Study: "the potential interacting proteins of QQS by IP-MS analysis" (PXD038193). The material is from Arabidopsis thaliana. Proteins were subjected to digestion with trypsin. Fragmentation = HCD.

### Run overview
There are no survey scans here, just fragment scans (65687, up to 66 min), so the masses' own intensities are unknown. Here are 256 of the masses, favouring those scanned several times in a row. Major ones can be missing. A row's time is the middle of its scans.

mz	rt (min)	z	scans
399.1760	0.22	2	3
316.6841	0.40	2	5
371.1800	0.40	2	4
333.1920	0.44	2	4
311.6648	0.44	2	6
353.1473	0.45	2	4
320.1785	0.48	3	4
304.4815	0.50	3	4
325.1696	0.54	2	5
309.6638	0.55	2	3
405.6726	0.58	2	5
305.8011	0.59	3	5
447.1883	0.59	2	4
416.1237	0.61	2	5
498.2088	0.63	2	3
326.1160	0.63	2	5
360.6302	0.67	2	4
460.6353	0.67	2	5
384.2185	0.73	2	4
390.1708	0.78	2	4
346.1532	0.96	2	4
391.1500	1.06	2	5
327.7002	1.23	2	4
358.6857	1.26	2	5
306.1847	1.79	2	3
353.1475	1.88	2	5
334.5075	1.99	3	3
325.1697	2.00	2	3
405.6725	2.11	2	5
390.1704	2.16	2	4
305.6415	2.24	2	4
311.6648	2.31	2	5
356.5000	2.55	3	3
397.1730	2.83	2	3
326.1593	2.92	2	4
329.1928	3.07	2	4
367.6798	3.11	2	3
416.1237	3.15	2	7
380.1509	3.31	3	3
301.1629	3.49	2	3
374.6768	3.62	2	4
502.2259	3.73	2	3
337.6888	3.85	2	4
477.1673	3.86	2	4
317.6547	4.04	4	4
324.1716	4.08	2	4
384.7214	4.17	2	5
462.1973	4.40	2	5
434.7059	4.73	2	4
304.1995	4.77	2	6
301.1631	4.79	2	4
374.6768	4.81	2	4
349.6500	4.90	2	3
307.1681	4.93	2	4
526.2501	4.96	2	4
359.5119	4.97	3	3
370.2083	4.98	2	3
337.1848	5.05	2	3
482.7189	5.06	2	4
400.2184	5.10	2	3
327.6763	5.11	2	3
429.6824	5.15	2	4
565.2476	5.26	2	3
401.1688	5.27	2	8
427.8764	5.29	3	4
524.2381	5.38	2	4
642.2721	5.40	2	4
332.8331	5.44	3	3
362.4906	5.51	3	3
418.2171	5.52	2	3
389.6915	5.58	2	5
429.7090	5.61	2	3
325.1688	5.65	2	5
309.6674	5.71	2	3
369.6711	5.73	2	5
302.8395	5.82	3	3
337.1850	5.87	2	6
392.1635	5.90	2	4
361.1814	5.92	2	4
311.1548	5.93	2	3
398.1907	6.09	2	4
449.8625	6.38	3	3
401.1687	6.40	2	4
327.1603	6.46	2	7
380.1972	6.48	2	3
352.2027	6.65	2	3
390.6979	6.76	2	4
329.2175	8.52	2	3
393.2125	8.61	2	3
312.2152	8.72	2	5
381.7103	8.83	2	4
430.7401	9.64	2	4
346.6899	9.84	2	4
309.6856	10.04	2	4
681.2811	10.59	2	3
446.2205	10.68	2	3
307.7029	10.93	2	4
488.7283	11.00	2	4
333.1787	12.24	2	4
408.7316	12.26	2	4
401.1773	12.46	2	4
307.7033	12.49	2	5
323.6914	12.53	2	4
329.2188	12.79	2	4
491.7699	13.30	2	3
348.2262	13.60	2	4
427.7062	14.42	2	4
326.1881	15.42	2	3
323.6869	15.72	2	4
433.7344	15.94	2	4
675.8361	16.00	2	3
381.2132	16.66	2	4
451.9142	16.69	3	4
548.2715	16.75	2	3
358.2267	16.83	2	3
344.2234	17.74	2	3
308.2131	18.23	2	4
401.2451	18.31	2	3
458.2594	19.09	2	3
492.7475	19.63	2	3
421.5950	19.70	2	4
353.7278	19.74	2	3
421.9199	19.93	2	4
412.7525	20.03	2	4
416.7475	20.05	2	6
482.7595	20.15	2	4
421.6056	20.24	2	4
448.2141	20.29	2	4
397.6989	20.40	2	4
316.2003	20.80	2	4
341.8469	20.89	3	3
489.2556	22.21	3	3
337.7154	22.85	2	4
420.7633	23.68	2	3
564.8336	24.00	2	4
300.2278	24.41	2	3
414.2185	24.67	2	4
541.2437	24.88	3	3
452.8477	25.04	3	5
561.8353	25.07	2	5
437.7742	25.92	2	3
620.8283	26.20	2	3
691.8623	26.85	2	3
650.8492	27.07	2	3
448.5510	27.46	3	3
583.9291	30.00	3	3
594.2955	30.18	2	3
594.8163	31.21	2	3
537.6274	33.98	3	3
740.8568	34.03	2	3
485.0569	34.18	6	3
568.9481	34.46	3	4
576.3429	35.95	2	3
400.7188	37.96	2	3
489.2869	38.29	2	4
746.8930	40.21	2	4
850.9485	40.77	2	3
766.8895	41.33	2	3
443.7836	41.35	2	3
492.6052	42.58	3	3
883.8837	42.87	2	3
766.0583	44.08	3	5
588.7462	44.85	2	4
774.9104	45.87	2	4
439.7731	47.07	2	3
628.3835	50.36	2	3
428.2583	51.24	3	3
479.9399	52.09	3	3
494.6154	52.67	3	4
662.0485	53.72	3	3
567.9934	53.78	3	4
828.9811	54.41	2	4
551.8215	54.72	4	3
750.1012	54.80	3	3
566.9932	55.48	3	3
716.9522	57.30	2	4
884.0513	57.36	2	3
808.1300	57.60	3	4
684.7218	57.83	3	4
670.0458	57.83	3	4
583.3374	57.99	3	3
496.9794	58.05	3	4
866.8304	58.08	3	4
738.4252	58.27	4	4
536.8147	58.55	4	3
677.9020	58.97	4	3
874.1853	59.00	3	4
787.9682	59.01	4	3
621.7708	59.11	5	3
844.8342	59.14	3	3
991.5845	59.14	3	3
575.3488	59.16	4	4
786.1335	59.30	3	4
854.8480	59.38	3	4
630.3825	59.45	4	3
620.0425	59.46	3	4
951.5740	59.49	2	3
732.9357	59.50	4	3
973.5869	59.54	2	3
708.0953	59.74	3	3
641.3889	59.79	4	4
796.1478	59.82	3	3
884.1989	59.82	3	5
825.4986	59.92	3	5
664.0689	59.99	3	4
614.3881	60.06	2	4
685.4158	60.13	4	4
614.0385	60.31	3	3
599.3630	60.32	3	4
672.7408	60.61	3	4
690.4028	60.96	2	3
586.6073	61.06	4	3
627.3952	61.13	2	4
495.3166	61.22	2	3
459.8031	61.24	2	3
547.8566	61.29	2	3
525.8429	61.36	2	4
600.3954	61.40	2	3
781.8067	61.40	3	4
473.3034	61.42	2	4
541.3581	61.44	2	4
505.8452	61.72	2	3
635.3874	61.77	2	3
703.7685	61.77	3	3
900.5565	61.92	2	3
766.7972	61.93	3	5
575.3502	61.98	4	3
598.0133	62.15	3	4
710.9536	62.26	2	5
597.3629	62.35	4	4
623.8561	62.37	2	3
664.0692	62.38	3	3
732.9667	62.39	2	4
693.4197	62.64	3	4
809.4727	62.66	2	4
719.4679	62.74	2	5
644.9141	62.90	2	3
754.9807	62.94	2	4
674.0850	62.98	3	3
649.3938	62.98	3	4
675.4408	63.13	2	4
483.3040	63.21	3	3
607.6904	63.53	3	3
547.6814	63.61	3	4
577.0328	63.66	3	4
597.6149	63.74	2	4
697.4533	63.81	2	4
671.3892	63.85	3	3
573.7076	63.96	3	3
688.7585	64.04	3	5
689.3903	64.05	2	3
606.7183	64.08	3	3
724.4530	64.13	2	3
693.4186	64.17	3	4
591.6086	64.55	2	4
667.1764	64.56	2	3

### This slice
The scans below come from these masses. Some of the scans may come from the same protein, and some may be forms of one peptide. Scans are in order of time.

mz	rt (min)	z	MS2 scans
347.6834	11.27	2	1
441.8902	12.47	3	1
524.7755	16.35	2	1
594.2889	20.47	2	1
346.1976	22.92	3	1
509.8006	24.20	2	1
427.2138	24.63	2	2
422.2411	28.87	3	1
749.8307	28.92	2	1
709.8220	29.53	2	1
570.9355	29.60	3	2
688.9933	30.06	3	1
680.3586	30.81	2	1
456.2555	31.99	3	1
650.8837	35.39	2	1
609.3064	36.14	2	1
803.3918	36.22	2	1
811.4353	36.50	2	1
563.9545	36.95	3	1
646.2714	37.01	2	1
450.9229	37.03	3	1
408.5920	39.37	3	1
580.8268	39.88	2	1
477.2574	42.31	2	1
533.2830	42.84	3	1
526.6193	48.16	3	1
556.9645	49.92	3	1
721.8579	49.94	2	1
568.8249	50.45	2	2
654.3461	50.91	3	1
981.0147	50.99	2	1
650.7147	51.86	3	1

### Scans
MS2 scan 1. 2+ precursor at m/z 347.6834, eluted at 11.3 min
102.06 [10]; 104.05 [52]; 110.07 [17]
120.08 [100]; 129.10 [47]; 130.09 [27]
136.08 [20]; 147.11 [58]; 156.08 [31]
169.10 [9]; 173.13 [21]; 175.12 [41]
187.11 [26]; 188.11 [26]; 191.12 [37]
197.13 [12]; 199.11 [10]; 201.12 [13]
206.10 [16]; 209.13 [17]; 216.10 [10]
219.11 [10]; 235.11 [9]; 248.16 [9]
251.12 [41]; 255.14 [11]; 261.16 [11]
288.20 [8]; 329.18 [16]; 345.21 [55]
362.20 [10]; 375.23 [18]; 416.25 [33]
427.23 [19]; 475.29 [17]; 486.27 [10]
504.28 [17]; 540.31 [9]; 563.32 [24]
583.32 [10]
Match: no reliable match

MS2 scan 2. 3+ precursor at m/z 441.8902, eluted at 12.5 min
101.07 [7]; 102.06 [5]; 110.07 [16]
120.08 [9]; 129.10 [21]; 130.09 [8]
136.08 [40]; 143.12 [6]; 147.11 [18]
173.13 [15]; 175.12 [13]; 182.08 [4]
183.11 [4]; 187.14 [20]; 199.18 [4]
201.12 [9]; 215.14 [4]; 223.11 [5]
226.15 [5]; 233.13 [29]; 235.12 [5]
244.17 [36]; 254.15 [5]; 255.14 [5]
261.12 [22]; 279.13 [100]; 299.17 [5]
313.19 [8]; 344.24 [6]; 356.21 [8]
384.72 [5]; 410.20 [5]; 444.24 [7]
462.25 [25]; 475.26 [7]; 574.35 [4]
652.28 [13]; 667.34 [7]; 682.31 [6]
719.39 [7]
Match: HPLNPIDESSSK
Reliability: 90%
Marked peaks: y1 (147.11), y6 (652.28), b2 (235.12), b4 (462.25), y1-18 (129.10), y1-17 (130.09), b4-18 (444.24), E immonium (102.06), H immonium (110.07)

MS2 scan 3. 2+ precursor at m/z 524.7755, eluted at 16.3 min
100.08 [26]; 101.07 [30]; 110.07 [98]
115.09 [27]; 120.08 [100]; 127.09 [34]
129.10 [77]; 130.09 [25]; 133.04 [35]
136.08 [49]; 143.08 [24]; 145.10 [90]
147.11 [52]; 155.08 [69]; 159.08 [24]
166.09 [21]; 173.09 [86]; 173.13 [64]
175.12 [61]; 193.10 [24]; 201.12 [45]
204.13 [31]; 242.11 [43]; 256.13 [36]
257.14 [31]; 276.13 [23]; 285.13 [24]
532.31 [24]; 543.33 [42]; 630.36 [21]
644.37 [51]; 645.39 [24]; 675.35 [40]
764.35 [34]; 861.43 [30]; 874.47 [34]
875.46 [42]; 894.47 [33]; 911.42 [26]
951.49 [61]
Match: PGSYTGPTIR
Reliability: 99%
Marked peaks: y1 (175.12), y5 (543.33), y6 (644.37), y8 (894.47), y9 (951.49), b2 (155.08), b3 (242.11), a2 (127.09), int. TGP (256.13), Y immonium (136.08)

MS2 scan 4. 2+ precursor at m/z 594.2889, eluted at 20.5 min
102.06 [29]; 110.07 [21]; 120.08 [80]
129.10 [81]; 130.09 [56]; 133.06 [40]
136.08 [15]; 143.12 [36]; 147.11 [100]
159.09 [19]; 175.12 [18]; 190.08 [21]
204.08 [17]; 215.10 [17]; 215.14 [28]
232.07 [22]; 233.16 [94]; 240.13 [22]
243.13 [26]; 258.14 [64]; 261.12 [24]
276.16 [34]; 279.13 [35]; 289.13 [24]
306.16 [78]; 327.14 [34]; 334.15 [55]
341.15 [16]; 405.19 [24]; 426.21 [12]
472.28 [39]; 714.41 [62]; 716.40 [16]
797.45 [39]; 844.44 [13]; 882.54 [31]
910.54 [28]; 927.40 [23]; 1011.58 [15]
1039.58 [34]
Match: FIDEGTVVHGN
Reliability: 80%
Other candidates: another sequence or form (20%)
Marked peaks: y1 (133.06), y2 (190.08), y3 (327.14), y4 (426.21), y9 (927.40), a2 (233.16), int. GTV-18 (240.13), int. GTV (258.14), E immonium (102.06), H immonium (110.07), F immonium (120.08)

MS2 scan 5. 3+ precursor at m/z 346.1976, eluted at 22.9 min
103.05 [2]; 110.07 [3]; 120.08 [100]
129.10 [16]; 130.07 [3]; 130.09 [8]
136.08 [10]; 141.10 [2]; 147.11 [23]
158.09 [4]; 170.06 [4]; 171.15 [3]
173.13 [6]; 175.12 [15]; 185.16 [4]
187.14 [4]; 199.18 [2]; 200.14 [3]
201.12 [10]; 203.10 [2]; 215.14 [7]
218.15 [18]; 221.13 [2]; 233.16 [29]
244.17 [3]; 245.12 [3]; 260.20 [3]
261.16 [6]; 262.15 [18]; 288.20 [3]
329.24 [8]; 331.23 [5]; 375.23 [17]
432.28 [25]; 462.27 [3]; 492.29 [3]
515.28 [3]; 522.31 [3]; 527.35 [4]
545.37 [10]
Match: KLDTGFLSR
Reliability: 99%
Marked peaks: y1 (175.12), y2 (262.15), y3 (375.23), y4 (522.31), b5 (515.28), y1-17 (158.09), y2-17 (245.12), int. LS-28 (173.13), int. LS (201.12), int. FL-28 (233.16), int. FL (261.16), F immonium (120.08)

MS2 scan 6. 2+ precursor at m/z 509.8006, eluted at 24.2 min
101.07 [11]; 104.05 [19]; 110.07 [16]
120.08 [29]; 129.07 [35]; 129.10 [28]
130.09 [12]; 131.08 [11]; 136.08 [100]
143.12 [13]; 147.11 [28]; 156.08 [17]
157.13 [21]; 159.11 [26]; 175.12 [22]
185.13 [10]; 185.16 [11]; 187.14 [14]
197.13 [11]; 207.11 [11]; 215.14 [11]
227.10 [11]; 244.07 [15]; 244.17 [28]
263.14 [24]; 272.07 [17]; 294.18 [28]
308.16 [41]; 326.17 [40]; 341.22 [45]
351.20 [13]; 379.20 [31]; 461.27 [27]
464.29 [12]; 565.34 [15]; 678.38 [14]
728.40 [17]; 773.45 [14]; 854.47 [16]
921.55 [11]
Match: PPELIQPPK
Reliability: 98%
Marked peaks: y1 (147.11), y2 (244.17), y3 (341.22), y8^2+ (461.27), b6 (678.38), y1-18 (129.10), y1-17 (130.09), y5-17 (565.34), b8-18 (854.47), Q immonium (101.07)

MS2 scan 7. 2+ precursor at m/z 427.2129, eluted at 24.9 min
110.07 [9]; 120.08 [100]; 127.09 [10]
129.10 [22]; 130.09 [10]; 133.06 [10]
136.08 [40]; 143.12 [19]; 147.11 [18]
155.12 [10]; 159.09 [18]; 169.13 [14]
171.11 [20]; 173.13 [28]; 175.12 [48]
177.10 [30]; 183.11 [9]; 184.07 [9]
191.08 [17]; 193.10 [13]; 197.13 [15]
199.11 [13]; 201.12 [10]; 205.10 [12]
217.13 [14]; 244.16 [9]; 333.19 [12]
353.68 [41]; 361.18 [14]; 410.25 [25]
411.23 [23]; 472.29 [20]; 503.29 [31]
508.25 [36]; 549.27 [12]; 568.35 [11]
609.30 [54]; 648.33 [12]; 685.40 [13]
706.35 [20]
Match: FPTFADR
Reliability: 99%
Marked peaks: y1 (175.12), y3 (361.18), y4 (508.25), y5 (609.30), y6 (706.35), y6^2+ (353.68), a2 (217.13), F immonium (120.08)

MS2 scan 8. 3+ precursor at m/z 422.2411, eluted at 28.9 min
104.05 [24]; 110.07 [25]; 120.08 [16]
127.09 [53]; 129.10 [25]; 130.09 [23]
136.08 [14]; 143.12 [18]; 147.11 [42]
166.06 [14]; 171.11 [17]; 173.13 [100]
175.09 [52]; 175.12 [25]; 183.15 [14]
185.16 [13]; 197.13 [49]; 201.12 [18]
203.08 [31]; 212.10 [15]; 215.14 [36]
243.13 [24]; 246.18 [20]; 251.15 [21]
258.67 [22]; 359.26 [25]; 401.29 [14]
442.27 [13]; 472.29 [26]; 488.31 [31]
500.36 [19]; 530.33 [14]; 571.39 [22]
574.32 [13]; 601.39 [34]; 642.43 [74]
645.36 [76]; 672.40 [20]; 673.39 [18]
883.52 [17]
Match: MIHPIVDQLAK
Reliability: 90%
Marked peaks: y1 (147.11), y5 (574.32), y8 (883.52), y8^2+ (442.27), y1-18 (129.10), y1-17 (130.09), y2-17 (201.12), M immonium (104.05), H immonium (110.07)
Looks chimeric with: AMAAVLLR, charge 2, m/z 422.76; its peaks: y1 (175.12), b2 (203.08), y3 (401.29), y4 (500.36), y5 (571.39), y6 (642.43)

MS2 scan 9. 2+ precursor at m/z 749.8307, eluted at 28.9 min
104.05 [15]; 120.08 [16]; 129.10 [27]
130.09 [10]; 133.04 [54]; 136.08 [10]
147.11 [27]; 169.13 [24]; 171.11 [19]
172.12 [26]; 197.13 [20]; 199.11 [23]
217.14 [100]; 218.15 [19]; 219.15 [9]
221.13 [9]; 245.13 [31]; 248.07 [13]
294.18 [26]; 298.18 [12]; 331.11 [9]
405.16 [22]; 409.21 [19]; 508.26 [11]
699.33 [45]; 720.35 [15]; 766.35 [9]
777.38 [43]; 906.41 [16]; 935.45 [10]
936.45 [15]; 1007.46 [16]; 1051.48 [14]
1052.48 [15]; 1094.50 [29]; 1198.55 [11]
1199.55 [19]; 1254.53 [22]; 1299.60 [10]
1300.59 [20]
Match: MLC[Carbamidomethyl]STEGPDVDFK
Reliability: 99%
Marked peaks: y1 (147.11), y2 (294.18), y3 (409.21), y6 (720.35), y7 (777.38), y8 (906.41), y9 (1007.46), y10 (1094.50), y11 (1254.53), b2 (245.13), b3 (405.16), y1-18 (129.10), y1-17 (130.09), a2 (217.14), int. C[Carbamidomethyl]S (248.07), M immonium (104.05), F immonium (120.08), C(cam) immonium (133.04)

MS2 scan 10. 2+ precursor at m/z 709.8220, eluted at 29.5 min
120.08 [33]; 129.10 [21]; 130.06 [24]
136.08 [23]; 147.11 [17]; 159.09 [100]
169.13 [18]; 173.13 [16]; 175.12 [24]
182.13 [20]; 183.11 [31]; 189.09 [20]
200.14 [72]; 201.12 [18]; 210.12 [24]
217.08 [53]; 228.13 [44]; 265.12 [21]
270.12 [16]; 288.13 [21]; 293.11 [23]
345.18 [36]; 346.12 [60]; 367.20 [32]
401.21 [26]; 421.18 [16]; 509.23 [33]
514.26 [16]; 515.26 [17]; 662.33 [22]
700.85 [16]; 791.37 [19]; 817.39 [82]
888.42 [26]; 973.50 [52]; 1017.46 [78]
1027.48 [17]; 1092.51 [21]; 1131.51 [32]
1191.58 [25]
Match: WTNPEEFNPER
Reliability: 99%
Marked peaks: y1 (175.12), y3 (401.21), y4 (515.26), y5 (662.33), y6 (791.37), y8 (1017.46), y8^2+ (509.23), y9 (1131.51), b2 (288.13), b2-18 (270.12), F immonium (120.08), W immonium (159.09)
Looks chimeric with: QVVGFAPGIEC[Carbamidomethyl]NK, charge 2, m/z 709.85; its peaks: y1 (147.11), b2 (228.13), y3 (421.18), y7 (817.39), y8 (888.42), y10 (1092.51), y11 (1191.58)

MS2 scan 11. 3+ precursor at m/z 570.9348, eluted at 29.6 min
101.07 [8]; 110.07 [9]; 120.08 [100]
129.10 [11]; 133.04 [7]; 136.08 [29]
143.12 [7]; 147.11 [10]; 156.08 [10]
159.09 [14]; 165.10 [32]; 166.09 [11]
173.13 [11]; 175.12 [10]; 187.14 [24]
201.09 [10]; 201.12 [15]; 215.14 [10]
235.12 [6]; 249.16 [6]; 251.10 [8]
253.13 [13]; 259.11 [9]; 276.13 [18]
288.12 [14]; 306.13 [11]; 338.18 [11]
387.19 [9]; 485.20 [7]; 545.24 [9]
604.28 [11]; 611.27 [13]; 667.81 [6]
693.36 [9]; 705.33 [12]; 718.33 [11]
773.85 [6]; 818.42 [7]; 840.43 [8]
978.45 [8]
Match: FQTLDQC[Carbamidomethyl]LTHEYR
Reliability: 99%
Marked peaks: y1 (175.12), y2 (338.18), y4 (604.28), y5 (705.33), y6 (818.42), y7 (978.45), y9^2+ (611.27), y10^2+ (667.81), y11^2+ (718.33), b2 (276.13), y8-17^2+ (545.24), y12-17^2+ (773.85), b2-17 (259.11), int. TL-28 (187.14), int. TL (215.14), Q immonium (101.07), H immonium (110.07), F immonium (120.08), C(cam) immonium (133.04), Y immonium (136.08)

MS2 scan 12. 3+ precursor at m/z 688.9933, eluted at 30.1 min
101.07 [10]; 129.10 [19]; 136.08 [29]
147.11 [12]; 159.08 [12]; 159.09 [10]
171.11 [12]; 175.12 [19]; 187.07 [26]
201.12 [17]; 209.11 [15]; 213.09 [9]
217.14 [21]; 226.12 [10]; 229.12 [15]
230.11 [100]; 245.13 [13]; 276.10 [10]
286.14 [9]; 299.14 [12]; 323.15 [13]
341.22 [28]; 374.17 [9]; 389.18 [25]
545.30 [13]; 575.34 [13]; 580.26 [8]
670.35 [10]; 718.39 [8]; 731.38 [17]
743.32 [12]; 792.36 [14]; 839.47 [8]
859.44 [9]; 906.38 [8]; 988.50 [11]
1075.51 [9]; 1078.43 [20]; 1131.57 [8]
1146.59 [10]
Match: AHNPTGVDPTSEQWEQIR
Reliability: 99%
Marked peaks: y1 (175.12), y4 (545.30), y5 (731.38), y6 (859.44), y8 (1075.51), b2 (209.11), b3 (323.15), b8 (792.36), int. PTS (286.14), Q immonium (101.07), W immonium (159.09)

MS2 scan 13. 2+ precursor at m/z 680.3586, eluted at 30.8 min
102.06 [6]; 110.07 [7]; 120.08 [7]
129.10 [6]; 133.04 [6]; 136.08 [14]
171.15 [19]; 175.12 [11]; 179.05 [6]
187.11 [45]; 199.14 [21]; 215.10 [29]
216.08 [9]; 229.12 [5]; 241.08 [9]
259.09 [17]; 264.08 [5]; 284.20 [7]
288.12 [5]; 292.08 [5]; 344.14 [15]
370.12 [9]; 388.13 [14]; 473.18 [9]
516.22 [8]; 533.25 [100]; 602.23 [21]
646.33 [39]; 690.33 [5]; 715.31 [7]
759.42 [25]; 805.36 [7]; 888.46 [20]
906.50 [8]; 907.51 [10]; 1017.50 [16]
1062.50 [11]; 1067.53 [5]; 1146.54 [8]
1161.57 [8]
Match: VVVGSLDLNQC[Carbamidomethyl]R
Reliability: 90%
Marked peaks: y1 (175.12), y5 (690.33), y6 (805.36), y9 (1062.50), y10 (1161.57), b2 (199.14), a2 (171.15), C(cam) immonium (133.04)
Looks chimeric with: DVEEEIIPTC[Carbamidomethyl]R, charge 2, m/z 680.82; its peaks: b2 (215.10), b3 (344.14), b4 (473.18), y4 (533.25), b5 (602.23), y5 (646.33), b6 (715.31), y6 (759.42), y7 (888.46), y8 (1017.50), y9 (1146.54)

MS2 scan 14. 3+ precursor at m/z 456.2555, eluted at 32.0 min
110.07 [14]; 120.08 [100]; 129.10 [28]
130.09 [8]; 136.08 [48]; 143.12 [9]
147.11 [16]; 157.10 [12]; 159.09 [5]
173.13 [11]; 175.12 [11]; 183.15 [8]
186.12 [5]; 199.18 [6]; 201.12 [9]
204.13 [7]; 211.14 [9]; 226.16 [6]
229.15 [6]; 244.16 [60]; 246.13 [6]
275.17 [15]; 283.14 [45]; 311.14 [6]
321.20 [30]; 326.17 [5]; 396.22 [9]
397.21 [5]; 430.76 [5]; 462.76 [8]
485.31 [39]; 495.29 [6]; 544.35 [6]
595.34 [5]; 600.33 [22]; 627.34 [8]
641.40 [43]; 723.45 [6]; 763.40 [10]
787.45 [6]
Match: LSLEHGPVM[Oxidation]LVR
Reliability: 85%
Other candidates: another sequence or form (15%)
Marked peaks: y1 (175.12), y7 (787.45), y8^2+ (462.76), y11^2+ (627.34), b2 (201.12), y7-64 (723.45), y8-64^2+ (430.76), y11-64^2+ (595.34), a2 (173.13), H immonium (110.07)

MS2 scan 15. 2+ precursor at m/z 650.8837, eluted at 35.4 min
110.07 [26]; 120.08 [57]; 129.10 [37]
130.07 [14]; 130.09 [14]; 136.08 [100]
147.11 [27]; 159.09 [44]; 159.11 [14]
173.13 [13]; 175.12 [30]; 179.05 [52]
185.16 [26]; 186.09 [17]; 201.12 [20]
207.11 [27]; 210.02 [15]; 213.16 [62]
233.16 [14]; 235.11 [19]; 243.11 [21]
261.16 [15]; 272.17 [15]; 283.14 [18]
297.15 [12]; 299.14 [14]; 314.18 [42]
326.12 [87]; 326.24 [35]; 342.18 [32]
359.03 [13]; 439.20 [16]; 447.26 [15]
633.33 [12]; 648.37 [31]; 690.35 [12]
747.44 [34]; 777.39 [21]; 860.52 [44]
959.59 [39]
Match: AGGGVVLVSSSIVR
Reliability: 99%
Marked peaks: y1 (175.12), y6 (648.37), y7 (747.44), y8 (860.52), y9 (959.59), b3 (186.09), b4 (243.11), b5 (342.18), a5 (314.18)

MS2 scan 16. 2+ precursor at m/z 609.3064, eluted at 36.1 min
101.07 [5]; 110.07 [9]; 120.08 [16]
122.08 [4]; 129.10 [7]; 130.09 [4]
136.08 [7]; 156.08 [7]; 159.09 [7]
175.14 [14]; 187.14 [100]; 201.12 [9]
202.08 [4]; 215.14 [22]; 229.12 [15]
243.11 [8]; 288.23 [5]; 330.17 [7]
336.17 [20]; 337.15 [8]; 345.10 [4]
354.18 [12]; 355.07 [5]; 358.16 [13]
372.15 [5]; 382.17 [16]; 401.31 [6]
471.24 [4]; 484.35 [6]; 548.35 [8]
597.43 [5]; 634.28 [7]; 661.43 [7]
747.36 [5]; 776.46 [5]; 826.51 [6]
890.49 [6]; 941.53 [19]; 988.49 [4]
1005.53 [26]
Match: LDELIYVESH
Reliability: 99%
Marked peaks: y1 (156.08), y2 (243.11), y3 (372.15), y5 (634.28), y6 (747.36), b2 (229.12), b3 (358.16), b4 (471.24), a2 (201.12), a3 (330.17), H immonium (110.07), Y immonium (136.08)

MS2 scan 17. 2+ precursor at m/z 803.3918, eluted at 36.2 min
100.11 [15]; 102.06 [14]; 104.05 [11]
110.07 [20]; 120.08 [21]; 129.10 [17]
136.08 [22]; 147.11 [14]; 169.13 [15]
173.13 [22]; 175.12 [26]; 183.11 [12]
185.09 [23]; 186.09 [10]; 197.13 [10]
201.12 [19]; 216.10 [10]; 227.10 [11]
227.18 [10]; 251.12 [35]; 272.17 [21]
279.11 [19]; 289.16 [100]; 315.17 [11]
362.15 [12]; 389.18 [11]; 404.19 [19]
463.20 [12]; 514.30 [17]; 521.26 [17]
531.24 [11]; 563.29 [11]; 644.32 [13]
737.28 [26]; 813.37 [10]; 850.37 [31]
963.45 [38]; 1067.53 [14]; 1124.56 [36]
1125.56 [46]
Match: MFTTPTLEASYSTR isolated at M+1
Reliability: 75%
Other candidates: another sequence or form (25%)
Marked peaks: y1 (175.12), y7 (813.37), y10 (1124.56), b2 (279.11), b3-18 (362.15), b4-18 (463.20), a2 (251.12), E immonium (102.06), M immonium (104.05), F immonium (120.08), Y immonium (136.08), y10 M+1 (1125.56)

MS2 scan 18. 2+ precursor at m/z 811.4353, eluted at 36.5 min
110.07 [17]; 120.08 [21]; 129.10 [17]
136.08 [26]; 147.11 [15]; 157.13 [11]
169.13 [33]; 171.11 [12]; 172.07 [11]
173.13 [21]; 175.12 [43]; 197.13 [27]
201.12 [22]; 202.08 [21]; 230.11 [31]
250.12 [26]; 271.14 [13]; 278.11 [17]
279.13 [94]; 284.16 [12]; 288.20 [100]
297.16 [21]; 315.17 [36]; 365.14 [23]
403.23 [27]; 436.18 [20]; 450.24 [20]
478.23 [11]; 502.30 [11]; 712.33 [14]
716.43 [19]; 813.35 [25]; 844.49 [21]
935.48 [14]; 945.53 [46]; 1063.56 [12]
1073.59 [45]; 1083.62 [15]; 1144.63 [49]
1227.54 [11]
Match: ISNYAQTQTLVDLR
Reliability: 99%
Marked peaks: y1 (175.12), y2 (288.20), y3 (403.23), y4 (502.30), y6 (716.43), y7 (844.49), y8 (945.53), y9 (1073.59), y10 (1144.63), b2 (201.12), b3 (315.17), b4 (478.23), b3-18 (297.16), a2 (173.13), a4 (450.24), int. SN (202.08), int. QT (230.11), int. NY-28 (250.12), int. NY (278.11), int. SNY (365.14), int. SNYA (436.18), Y immonium (136.08)

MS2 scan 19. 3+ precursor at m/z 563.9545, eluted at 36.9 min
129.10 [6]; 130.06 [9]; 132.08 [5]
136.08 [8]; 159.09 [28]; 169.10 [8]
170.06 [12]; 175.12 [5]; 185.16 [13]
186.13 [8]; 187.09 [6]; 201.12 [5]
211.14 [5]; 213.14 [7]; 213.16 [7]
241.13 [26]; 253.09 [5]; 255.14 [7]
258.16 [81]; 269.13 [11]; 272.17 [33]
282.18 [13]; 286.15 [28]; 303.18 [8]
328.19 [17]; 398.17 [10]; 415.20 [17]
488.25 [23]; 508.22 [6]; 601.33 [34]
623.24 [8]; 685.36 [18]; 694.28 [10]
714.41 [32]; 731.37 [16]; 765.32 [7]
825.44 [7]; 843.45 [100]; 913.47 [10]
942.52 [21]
Match: AQETIVIGLAADSGC[Carbamidomethyl]GK
Reliability: 90%
Marked peaks: y5 (508.22), y6 (623.24), y7 (694.28), y8 (765.32), y1-18 (129.10)

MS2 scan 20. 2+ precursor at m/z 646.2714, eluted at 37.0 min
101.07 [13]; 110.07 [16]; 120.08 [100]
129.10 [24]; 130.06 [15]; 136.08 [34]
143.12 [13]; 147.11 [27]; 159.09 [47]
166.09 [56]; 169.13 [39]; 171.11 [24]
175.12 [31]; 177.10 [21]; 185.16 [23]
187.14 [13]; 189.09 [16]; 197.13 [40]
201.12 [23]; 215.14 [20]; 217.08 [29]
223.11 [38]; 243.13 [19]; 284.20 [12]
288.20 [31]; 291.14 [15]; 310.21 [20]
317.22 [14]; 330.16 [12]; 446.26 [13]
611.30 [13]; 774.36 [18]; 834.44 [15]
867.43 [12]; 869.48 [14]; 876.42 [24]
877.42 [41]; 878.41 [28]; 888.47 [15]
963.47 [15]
Match: unassigned

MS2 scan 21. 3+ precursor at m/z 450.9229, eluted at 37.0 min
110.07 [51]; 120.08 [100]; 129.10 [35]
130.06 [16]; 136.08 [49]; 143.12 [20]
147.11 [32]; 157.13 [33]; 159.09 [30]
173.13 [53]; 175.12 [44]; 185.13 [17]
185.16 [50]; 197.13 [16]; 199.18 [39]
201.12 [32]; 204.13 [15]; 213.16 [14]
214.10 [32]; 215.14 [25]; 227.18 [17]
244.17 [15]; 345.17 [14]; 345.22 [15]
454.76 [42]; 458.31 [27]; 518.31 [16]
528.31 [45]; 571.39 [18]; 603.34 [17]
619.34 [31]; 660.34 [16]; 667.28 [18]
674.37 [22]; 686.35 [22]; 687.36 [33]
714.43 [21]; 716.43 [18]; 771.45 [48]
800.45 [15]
Compared with scan 14, this peptide measures about 16.00 Da lighter. Recurring here: that scan's b2 and y1. Moved by the same mass, divided by the ion's charge: that scan's y7 to 771.45, y8^2+ to 454.76, y11^2+ to 619.34.
Match: LSLEHGPVMLVR
Reliability: 99%
Marked peaks: y1 (175.12), y4 (518.31), y6 (714.43), y7 (771.45), y8^2+ (454.76), y11^2+ (619.34), b2 (201.12), a2 (173.13), H immonium (110.07)

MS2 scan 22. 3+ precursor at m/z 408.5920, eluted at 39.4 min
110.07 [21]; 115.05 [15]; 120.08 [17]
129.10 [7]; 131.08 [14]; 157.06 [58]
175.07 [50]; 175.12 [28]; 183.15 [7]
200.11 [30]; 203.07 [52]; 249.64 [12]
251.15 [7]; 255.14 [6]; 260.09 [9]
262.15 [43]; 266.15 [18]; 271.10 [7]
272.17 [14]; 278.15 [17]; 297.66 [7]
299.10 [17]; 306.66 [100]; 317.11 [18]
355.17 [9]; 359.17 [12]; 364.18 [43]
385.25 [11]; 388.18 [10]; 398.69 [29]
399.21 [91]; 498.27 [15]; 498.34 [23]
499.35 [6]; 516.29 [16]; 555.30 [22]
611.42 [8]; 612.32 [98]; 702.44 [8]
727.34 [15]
Match: LHPPAPLLLPR
Reliability: 99%
Marked peaks: y1 (175.12), y2 (272.17), y3 (385.25), y4 (498.34), y5 (611.42), b2 (251.15), b5 (516.29), y2-17 (255.14), b5-18^2+ (249.64), H immonium (110.07)

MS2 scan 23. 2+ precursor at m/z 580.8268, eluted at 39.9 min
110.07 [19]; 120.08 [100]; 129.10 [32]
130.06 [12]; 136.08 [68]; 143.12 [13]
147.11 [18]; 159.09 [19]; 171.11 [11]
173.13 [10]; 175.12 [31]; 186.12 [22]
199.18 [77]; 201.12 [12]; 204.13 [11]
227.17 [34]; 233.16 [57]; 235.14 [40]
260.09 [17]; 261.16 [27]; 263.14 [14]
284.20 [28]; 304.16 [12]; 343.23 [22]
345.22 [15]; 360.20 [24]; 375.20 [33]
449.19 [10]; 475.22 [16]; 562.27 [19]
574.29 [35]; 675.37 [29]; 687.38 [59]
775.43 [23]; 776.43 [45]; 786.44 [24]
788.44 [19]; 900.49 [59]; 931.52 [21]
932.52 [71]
Match: FLNVLVDANR
Reliability: 99%
Marked peaks: y1 (175.12), y3 (360.20), y4 (475.22), y5 (574.29), y6 (687.38), y7 (786.44), y8 (900.49), b2 (261.16), b3 (375.20), a2 (233.16), F immonium (120.08)

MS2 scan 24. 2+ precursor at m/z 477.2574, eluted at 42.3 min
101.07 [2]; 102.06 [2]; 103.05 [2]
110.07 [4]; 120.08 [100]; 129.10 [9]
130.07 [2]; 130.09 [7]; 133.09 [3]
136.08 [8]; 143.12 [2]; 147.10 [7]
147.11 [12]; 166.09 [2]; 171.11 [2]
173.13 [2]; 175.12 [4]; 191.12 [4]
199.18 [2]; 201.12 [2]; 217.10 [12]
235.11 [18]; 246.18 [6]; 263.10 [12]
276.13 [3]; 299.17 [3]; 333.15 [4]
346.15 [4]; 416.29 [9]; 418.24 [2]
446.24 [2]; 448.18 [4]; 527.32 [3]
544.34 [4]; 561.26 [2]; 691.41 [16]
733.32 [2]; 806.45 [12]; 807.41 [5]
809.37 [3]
Match: FDFQGLVK
Reliability: 99%
Marked peaks: y1 (147.11), y2 (246.18), y4 (416.29), y5 (544.34), y6 (691.41), y7 (806.45), b2 (263.10), y1-18 (129.10), y1-17 (130.09), y5-17 (527.32), a2 (235.11), int. GL-28 (143.12), int. GL (171.11), int. FQ (276.13), int. QGL (299.17), int. FQG (333.15), int. DFQG (448.18), Q immonium (101.07), F immonium (120.08)

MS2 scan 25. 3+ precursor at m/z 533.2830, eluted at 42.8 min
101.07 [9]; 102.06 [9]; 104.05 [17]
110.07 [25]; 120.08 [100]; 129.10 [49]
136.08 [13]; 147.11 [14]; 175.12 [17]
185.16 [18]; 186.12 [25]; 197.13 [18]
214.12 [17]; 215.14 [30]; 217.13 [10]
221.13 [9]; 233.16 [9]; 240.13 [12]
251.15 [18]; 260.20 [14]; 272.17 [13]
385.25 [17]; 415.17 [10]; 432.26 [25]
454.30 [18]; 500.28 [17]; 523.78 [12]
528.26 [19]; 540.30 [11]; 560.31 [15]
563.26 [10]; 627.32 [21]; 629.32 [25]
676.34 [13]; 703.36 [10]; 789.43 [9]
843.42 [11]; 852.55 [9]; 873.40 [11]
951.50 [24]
Match: ELFEKPFFQSVAR
Reliability: 99%
Marked peaks: y1 (175.12), y4 (432.26), y5 (560.31), y8 (951.50), y9^2+ (540.30), b5-18 (629.32), b12-18^2+ (703.36), a1 (102.06), a2 (215.14), Q immonium (101.07), F immonium (120.08)

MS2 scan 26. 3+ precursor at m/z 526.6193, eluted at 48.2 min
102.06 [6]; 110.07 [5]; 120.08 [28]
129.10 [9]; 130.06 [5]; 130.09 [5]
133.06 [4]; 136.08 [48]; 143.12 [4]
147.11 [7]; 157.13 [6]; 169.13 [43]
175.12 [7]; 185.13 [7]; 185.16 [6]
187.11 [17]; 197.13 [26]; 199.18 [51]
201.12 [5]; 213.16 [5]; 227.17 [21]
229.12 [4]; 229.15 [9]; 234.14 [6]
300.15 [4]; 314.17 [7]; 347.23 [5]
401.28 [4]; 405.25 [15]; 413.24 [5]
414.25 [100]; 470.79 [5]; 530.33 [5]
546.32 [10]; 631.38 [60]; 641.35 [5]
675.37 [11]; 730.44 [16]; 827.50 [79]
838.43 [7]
Match: LAEVLDVYEAQLSK
Reliability: 99%
Marked peaks: y1 (147.11), y2 (234.14), y3 (347.23), y5 (546.32), y6 (675.37), y7 (838.43), b2 (185.13), b3 (314.17), b4 (413.24), b6 (641.35), y1-18 (129.10), y1-17 (130.09), a2 (157.13), E immonium (102.06), Y immonium (136.08)

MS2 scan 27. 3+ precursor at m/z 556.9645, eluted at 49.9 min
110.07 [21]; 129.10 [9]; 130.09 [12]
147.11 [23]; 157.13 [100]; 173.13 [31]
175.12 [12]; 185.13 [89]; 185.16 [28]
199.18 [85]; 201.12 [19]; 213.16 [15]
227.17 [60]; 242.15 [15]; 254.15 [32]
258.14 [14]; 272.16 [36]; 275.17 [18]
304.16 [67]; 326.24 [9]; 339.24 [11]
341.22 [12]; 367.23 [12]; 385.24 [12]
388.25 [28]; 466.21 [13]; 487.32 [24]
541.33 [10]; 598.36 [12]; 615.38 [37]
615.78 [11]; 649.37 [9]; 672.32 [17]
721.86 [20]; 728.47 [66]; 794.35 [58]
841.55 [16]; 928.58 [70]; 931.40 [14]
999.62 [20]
Match: ILVIEGLHPMFDER
Reliability: 99%
Marked peaks: y1 (175.12), y2 (304.16), y6 (794.35), y7 (931.40), y7^2+ (466.21), y10^2+ (615.78), y11^2+ (672.32), y12^2+ (721.86), b2 (227.17), b3 (326.24), a2 (199.18), H immonium (110.07)
Looks chimeric with: LASLLQVLQK, charge 2, m/z 556.86; its peaks: y1 (147.11), b2 (185.13), b3 (272.16), y2 (275.17), b4 (385.24), y3 (388.25), y4 (487.32), y5 (615.38), y6 (728.47), y7 (841.55), y8 (928.58), y9 (999.62)

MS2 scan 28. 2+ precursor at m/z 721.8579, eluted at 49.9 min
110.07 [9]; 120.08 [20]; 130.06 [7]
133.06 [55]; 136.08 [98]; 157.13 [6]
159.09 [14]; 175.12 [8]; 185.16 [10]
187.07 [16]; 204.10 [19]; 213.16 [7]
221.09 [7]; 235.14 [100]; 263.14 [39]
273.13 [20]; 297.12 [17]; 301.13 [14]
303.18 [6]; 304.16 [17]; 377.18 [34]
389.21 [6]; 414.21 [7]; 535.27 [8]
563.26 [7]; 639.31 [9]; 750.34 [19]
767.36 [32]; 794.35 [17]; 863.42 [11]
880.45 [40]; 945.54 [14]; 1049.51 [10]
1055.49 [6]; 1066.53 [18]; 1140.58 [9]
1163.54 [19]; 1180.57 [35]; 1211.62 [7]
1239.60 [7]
Match: VIEGLHPMFDER
Reliability: 50%
Other candidates: another sequence or form (50%)
Marked peaks: y1 (175.12), y2 (304.16), y6 (794.35), b2 (213.16), a2 (185.16), H immonium (110.07), F immonium (120.08)

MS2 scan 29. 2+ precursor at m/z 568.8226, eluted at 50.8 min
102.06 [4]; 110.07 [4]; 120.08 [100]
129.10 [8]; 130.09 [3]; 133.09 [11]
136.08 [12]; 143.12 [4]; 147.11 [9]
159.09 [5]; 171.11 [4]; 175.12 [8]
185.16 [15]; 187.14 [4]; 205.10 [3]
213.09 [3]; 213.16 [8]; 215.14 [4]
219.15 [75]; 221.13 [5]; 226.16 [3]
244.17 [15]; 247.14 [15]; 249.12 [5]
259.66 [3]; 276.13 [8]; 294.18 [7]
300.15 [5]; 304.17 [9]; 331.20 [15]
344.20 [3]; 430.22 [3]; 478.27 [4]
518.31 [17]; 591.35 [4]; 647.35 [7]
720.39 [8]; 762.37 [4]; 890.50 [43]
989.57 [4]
Match: FVGLELFSPK
Reliability: 99%
Marked peaks: y1 (147.11), y2 (244.17), y3 (331.20), y4 (478.27), y5 (591.35), y6 (720.39), y8 (890.50), y9 (989.57), b2 (247.14), b3 (304.17), y1-18 (129.10), y1-17 (130.09), y2-18 (226.16), a2 (219.15), int. GL-28 (143.12), int. GL (171.11), int. GLE (300.15), E immonium (102.06), F immonium (120.08)

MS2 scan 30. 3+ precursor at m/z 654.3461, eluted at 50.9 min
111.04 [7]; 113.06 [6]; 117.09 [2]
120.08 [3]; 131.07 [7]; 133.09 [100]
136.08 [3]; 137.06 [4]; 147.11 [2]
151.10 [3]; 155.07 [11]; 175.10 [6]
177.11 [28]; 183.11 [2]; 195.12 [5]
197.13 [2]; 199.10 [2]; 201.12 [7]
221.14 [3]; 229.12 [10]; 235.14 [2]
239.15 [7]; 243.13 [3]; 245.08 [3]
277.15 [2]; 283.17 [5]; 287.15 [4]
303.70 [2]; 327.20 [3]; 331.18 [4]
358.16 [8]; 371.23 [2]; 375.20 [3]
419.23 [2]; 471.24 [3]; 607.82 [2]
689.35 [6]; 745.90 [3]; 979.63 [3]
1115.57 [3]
Relative to scan 16, the neutral mass is about 743.42 Da heavier. The peaks in common include scan 16's b2, b3 and b4. Moved by the same mass: that scan's y3 to 1115.57 (y10 here).
Match: LDELIYVESHLSNLSTK
Reliability: 90%
Marked peaks: y1 (147.11), y10 (1115.57), y11^2+ (607.82), y12^2+ (689.35), y13^2+ (745.90), b2 (229.12), b3 (358.16), b4 (471.24), a2 (201.12), Y immonium (136.08)

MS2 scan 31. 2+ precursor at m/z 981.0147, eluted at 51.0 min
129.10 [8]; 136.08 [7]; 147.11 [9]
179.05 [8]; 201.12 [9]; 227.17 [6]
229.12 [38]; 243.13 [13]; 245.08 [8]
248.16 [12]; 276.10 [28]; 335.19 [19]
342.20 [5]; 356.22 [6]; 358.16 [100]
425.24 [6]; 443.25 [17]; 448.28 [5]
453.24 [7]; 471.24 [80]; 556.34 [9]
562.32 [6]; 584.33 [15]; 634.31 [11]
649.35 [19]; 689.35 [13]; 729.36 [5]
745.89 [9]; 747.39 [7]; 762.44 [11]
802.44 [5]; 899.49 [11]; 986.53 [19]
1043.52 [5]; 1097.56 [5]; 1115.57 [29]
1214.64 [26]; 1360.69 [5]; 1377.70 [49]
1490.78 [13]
Same neutral mass as scan 30, at another charge and at about the same time. Recurring here: that scan's b2, b3, b4, y1, y10, y12^2+ and y13^2+.
Match: LDELIYVESHLSNLSTK
Reliability: 99%
Marked peaks: y1 (147.11), y2 (248.16), y3 (335.19), y4 (448.28), y5 (562.32), y6 (649.35), y7 (762.44), y8 (899.49), y9 (986.53), y10 (1115.57), y11 (1214.64), y12 (1377.70), y12^2+ (689.35), y13 (1490.78), y13^2+ (745.89), y14^2+ (802.44), b2 (229.12), b3 (358.16), b4 (471.24), b5 (584.33), b6 (747.39), y1-18 (129.10), y10-18 (1097.56), b4-18 (453.24), a2 (201.12), a4 (443.25), a5 (556.34), int. LI (227.17), int. EL (243.13), int. DE (245.08), int. ELI (356.22), Y immonium (136.08)

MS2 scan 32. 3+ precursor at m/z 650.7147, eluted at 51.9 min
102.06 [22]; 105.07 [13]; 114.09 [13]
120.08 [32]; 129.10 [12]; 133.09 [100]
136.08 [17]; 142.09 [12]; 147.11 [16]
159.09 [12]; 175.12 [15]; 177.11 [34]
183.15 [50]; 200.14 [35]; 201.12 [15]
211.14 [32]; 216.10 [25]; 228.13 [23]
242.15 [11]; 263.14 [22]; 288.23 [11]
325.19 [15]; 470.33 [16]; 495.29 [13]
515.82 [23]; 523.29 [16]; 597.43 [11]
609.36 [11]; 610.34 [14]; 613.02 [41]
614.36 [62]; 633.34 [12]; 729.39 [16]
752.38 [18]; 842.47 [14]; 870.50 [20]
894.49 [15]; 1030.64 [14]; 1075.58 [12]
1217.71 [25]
Match: LPPGPTGLPLIGNLHQLGR
Reliability: 80%
Other candidates: LPPGPTGLPIIGNLHQLGR (10%)
Marked peaks under the best match: y1 (175.12), y5 (610.34), y8 (894.49), y11 (1217.71), y11^2+ (609.36), y17^2+ (870.50), y18^3+ (613.02), b2 (211.14), a2 (183.15), int. PLIGN (495.29), int. PGPTGL (523.29)

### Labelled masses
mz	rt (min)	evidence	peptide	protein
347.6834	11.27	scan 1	unassigned	-
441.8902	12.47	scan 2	HPLNPIDESSSK	SPDSYN1
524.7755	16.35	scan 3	PGSYTGPTIR	PCO3
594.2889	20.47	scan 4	FIDEGTVVHGN (uncertain)	Nuclear transport factor 2 (NTF2) family protein with RNA binding (RRM-RBD-RNP motifs) domain-containing protein (F4J8X6), if the peptide is right
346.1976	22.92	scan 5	KLDTGFLSR	RTNLB8
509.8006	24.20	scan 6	PPELIQPPK	At1g32060
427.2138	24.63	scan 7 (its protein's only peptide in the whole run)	FPTFADR	IDH3 (rests on one peptide)
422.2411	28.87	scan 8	MIHPIVDQLAK	At3g15360
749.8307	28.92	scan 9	MLC[Carbamidomethyl]STEGPDVDFK	SPDSYN1
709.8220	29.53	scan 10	WTNPEEFNPER	CYP71B31 (or a close relative)
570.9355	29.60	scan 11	FQTLDQC[Carbamidomethyl]LTHEYR	At4g31810
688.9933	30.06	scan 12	AHNPTGVDPTSEQWEQIR	ASP2
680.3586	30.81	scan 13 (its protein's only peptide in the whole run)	VVVGSLDLNQC[Carbamidomethyl]R	GNAT7 (rests on one peptide)
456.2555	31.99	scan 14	LSLEHGPVM[Oxidation]LVR	CYP71B31
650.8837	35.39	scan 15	AGGGVVLVSSSIVR	HXXXD-type acyl-transferase family protein (A0A384L9F6)
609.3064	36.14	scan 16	LDELIYVESH	At1g32060
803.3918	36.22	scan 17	MFTTPTLEASYSTR isolated at M+1 (uncertain)	CYP706A1, if the peptide is right
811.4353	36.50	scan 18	ISNYAQTQTLVDLR	CYP71B31
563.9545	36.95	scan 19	AQETIVIGLAADSGC[Carbamidomethyl]GK	At1g32060
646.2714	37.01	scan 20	unassigned	-
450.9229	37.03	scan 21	LSLEHGPVMLVR	CYP71B31
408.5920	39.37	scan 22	LHPPAPLLLPR	CYP71B31 (or a close relative)
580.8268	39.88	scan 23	FLNVLVDANR	ATPD
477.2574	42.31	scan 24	FDFQGLVK	CYP706A1
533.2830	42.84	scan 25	ELFEKPFFQSVAR	SPDSYN1
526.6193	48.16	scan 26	LAEVLDVYEAQLSK	GSTF10
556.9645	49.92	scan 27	ILVIEGLHPMFDER	At1g32060
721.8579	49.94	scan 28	VIEGLHPMFDER (only a guess)	At1g32060, if the peptide is right
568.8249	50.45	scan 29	FVGLELFSPK	CYP71B31
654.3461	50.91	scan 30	LDELIYVESHLSNLSTK	At1g32060
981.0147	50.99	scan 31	LDELIYVESHLSNLSTK	At1g32060
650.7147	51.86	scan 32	LPPGPTGLPLIGNLHQLGR (I or L uncertain)	CYP71B31 (or a close relative)

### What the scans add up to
- Scans 2, 9 and 25: 3 peptides of Spermidine synthase 1 (SPDSYN1, Q9ZUB3). These scans cover residues 211-223 and 278-302 of its 334 residues.
- Scans 6, 16, 19, 27, 30 and 31: 5 peptides of Phosphoribulokinase, chloroplastic (At1g32060, P25697). These scans cover residues 47-63, 157-179 and 326-342 of its 395 residues. Scan 28 may belong here too.
- Scans 10, 14, 18, 21, 22, 29 and 32: 6 peptides of Cytochrome P450 71B31 (CYP71B31, Q9SCN2). These scans cover residues 28-46, 55-66, 126-135, 155-168, 363-373 and 406-416 of its 498 residues. 3 of the peptides could also come from a close relative.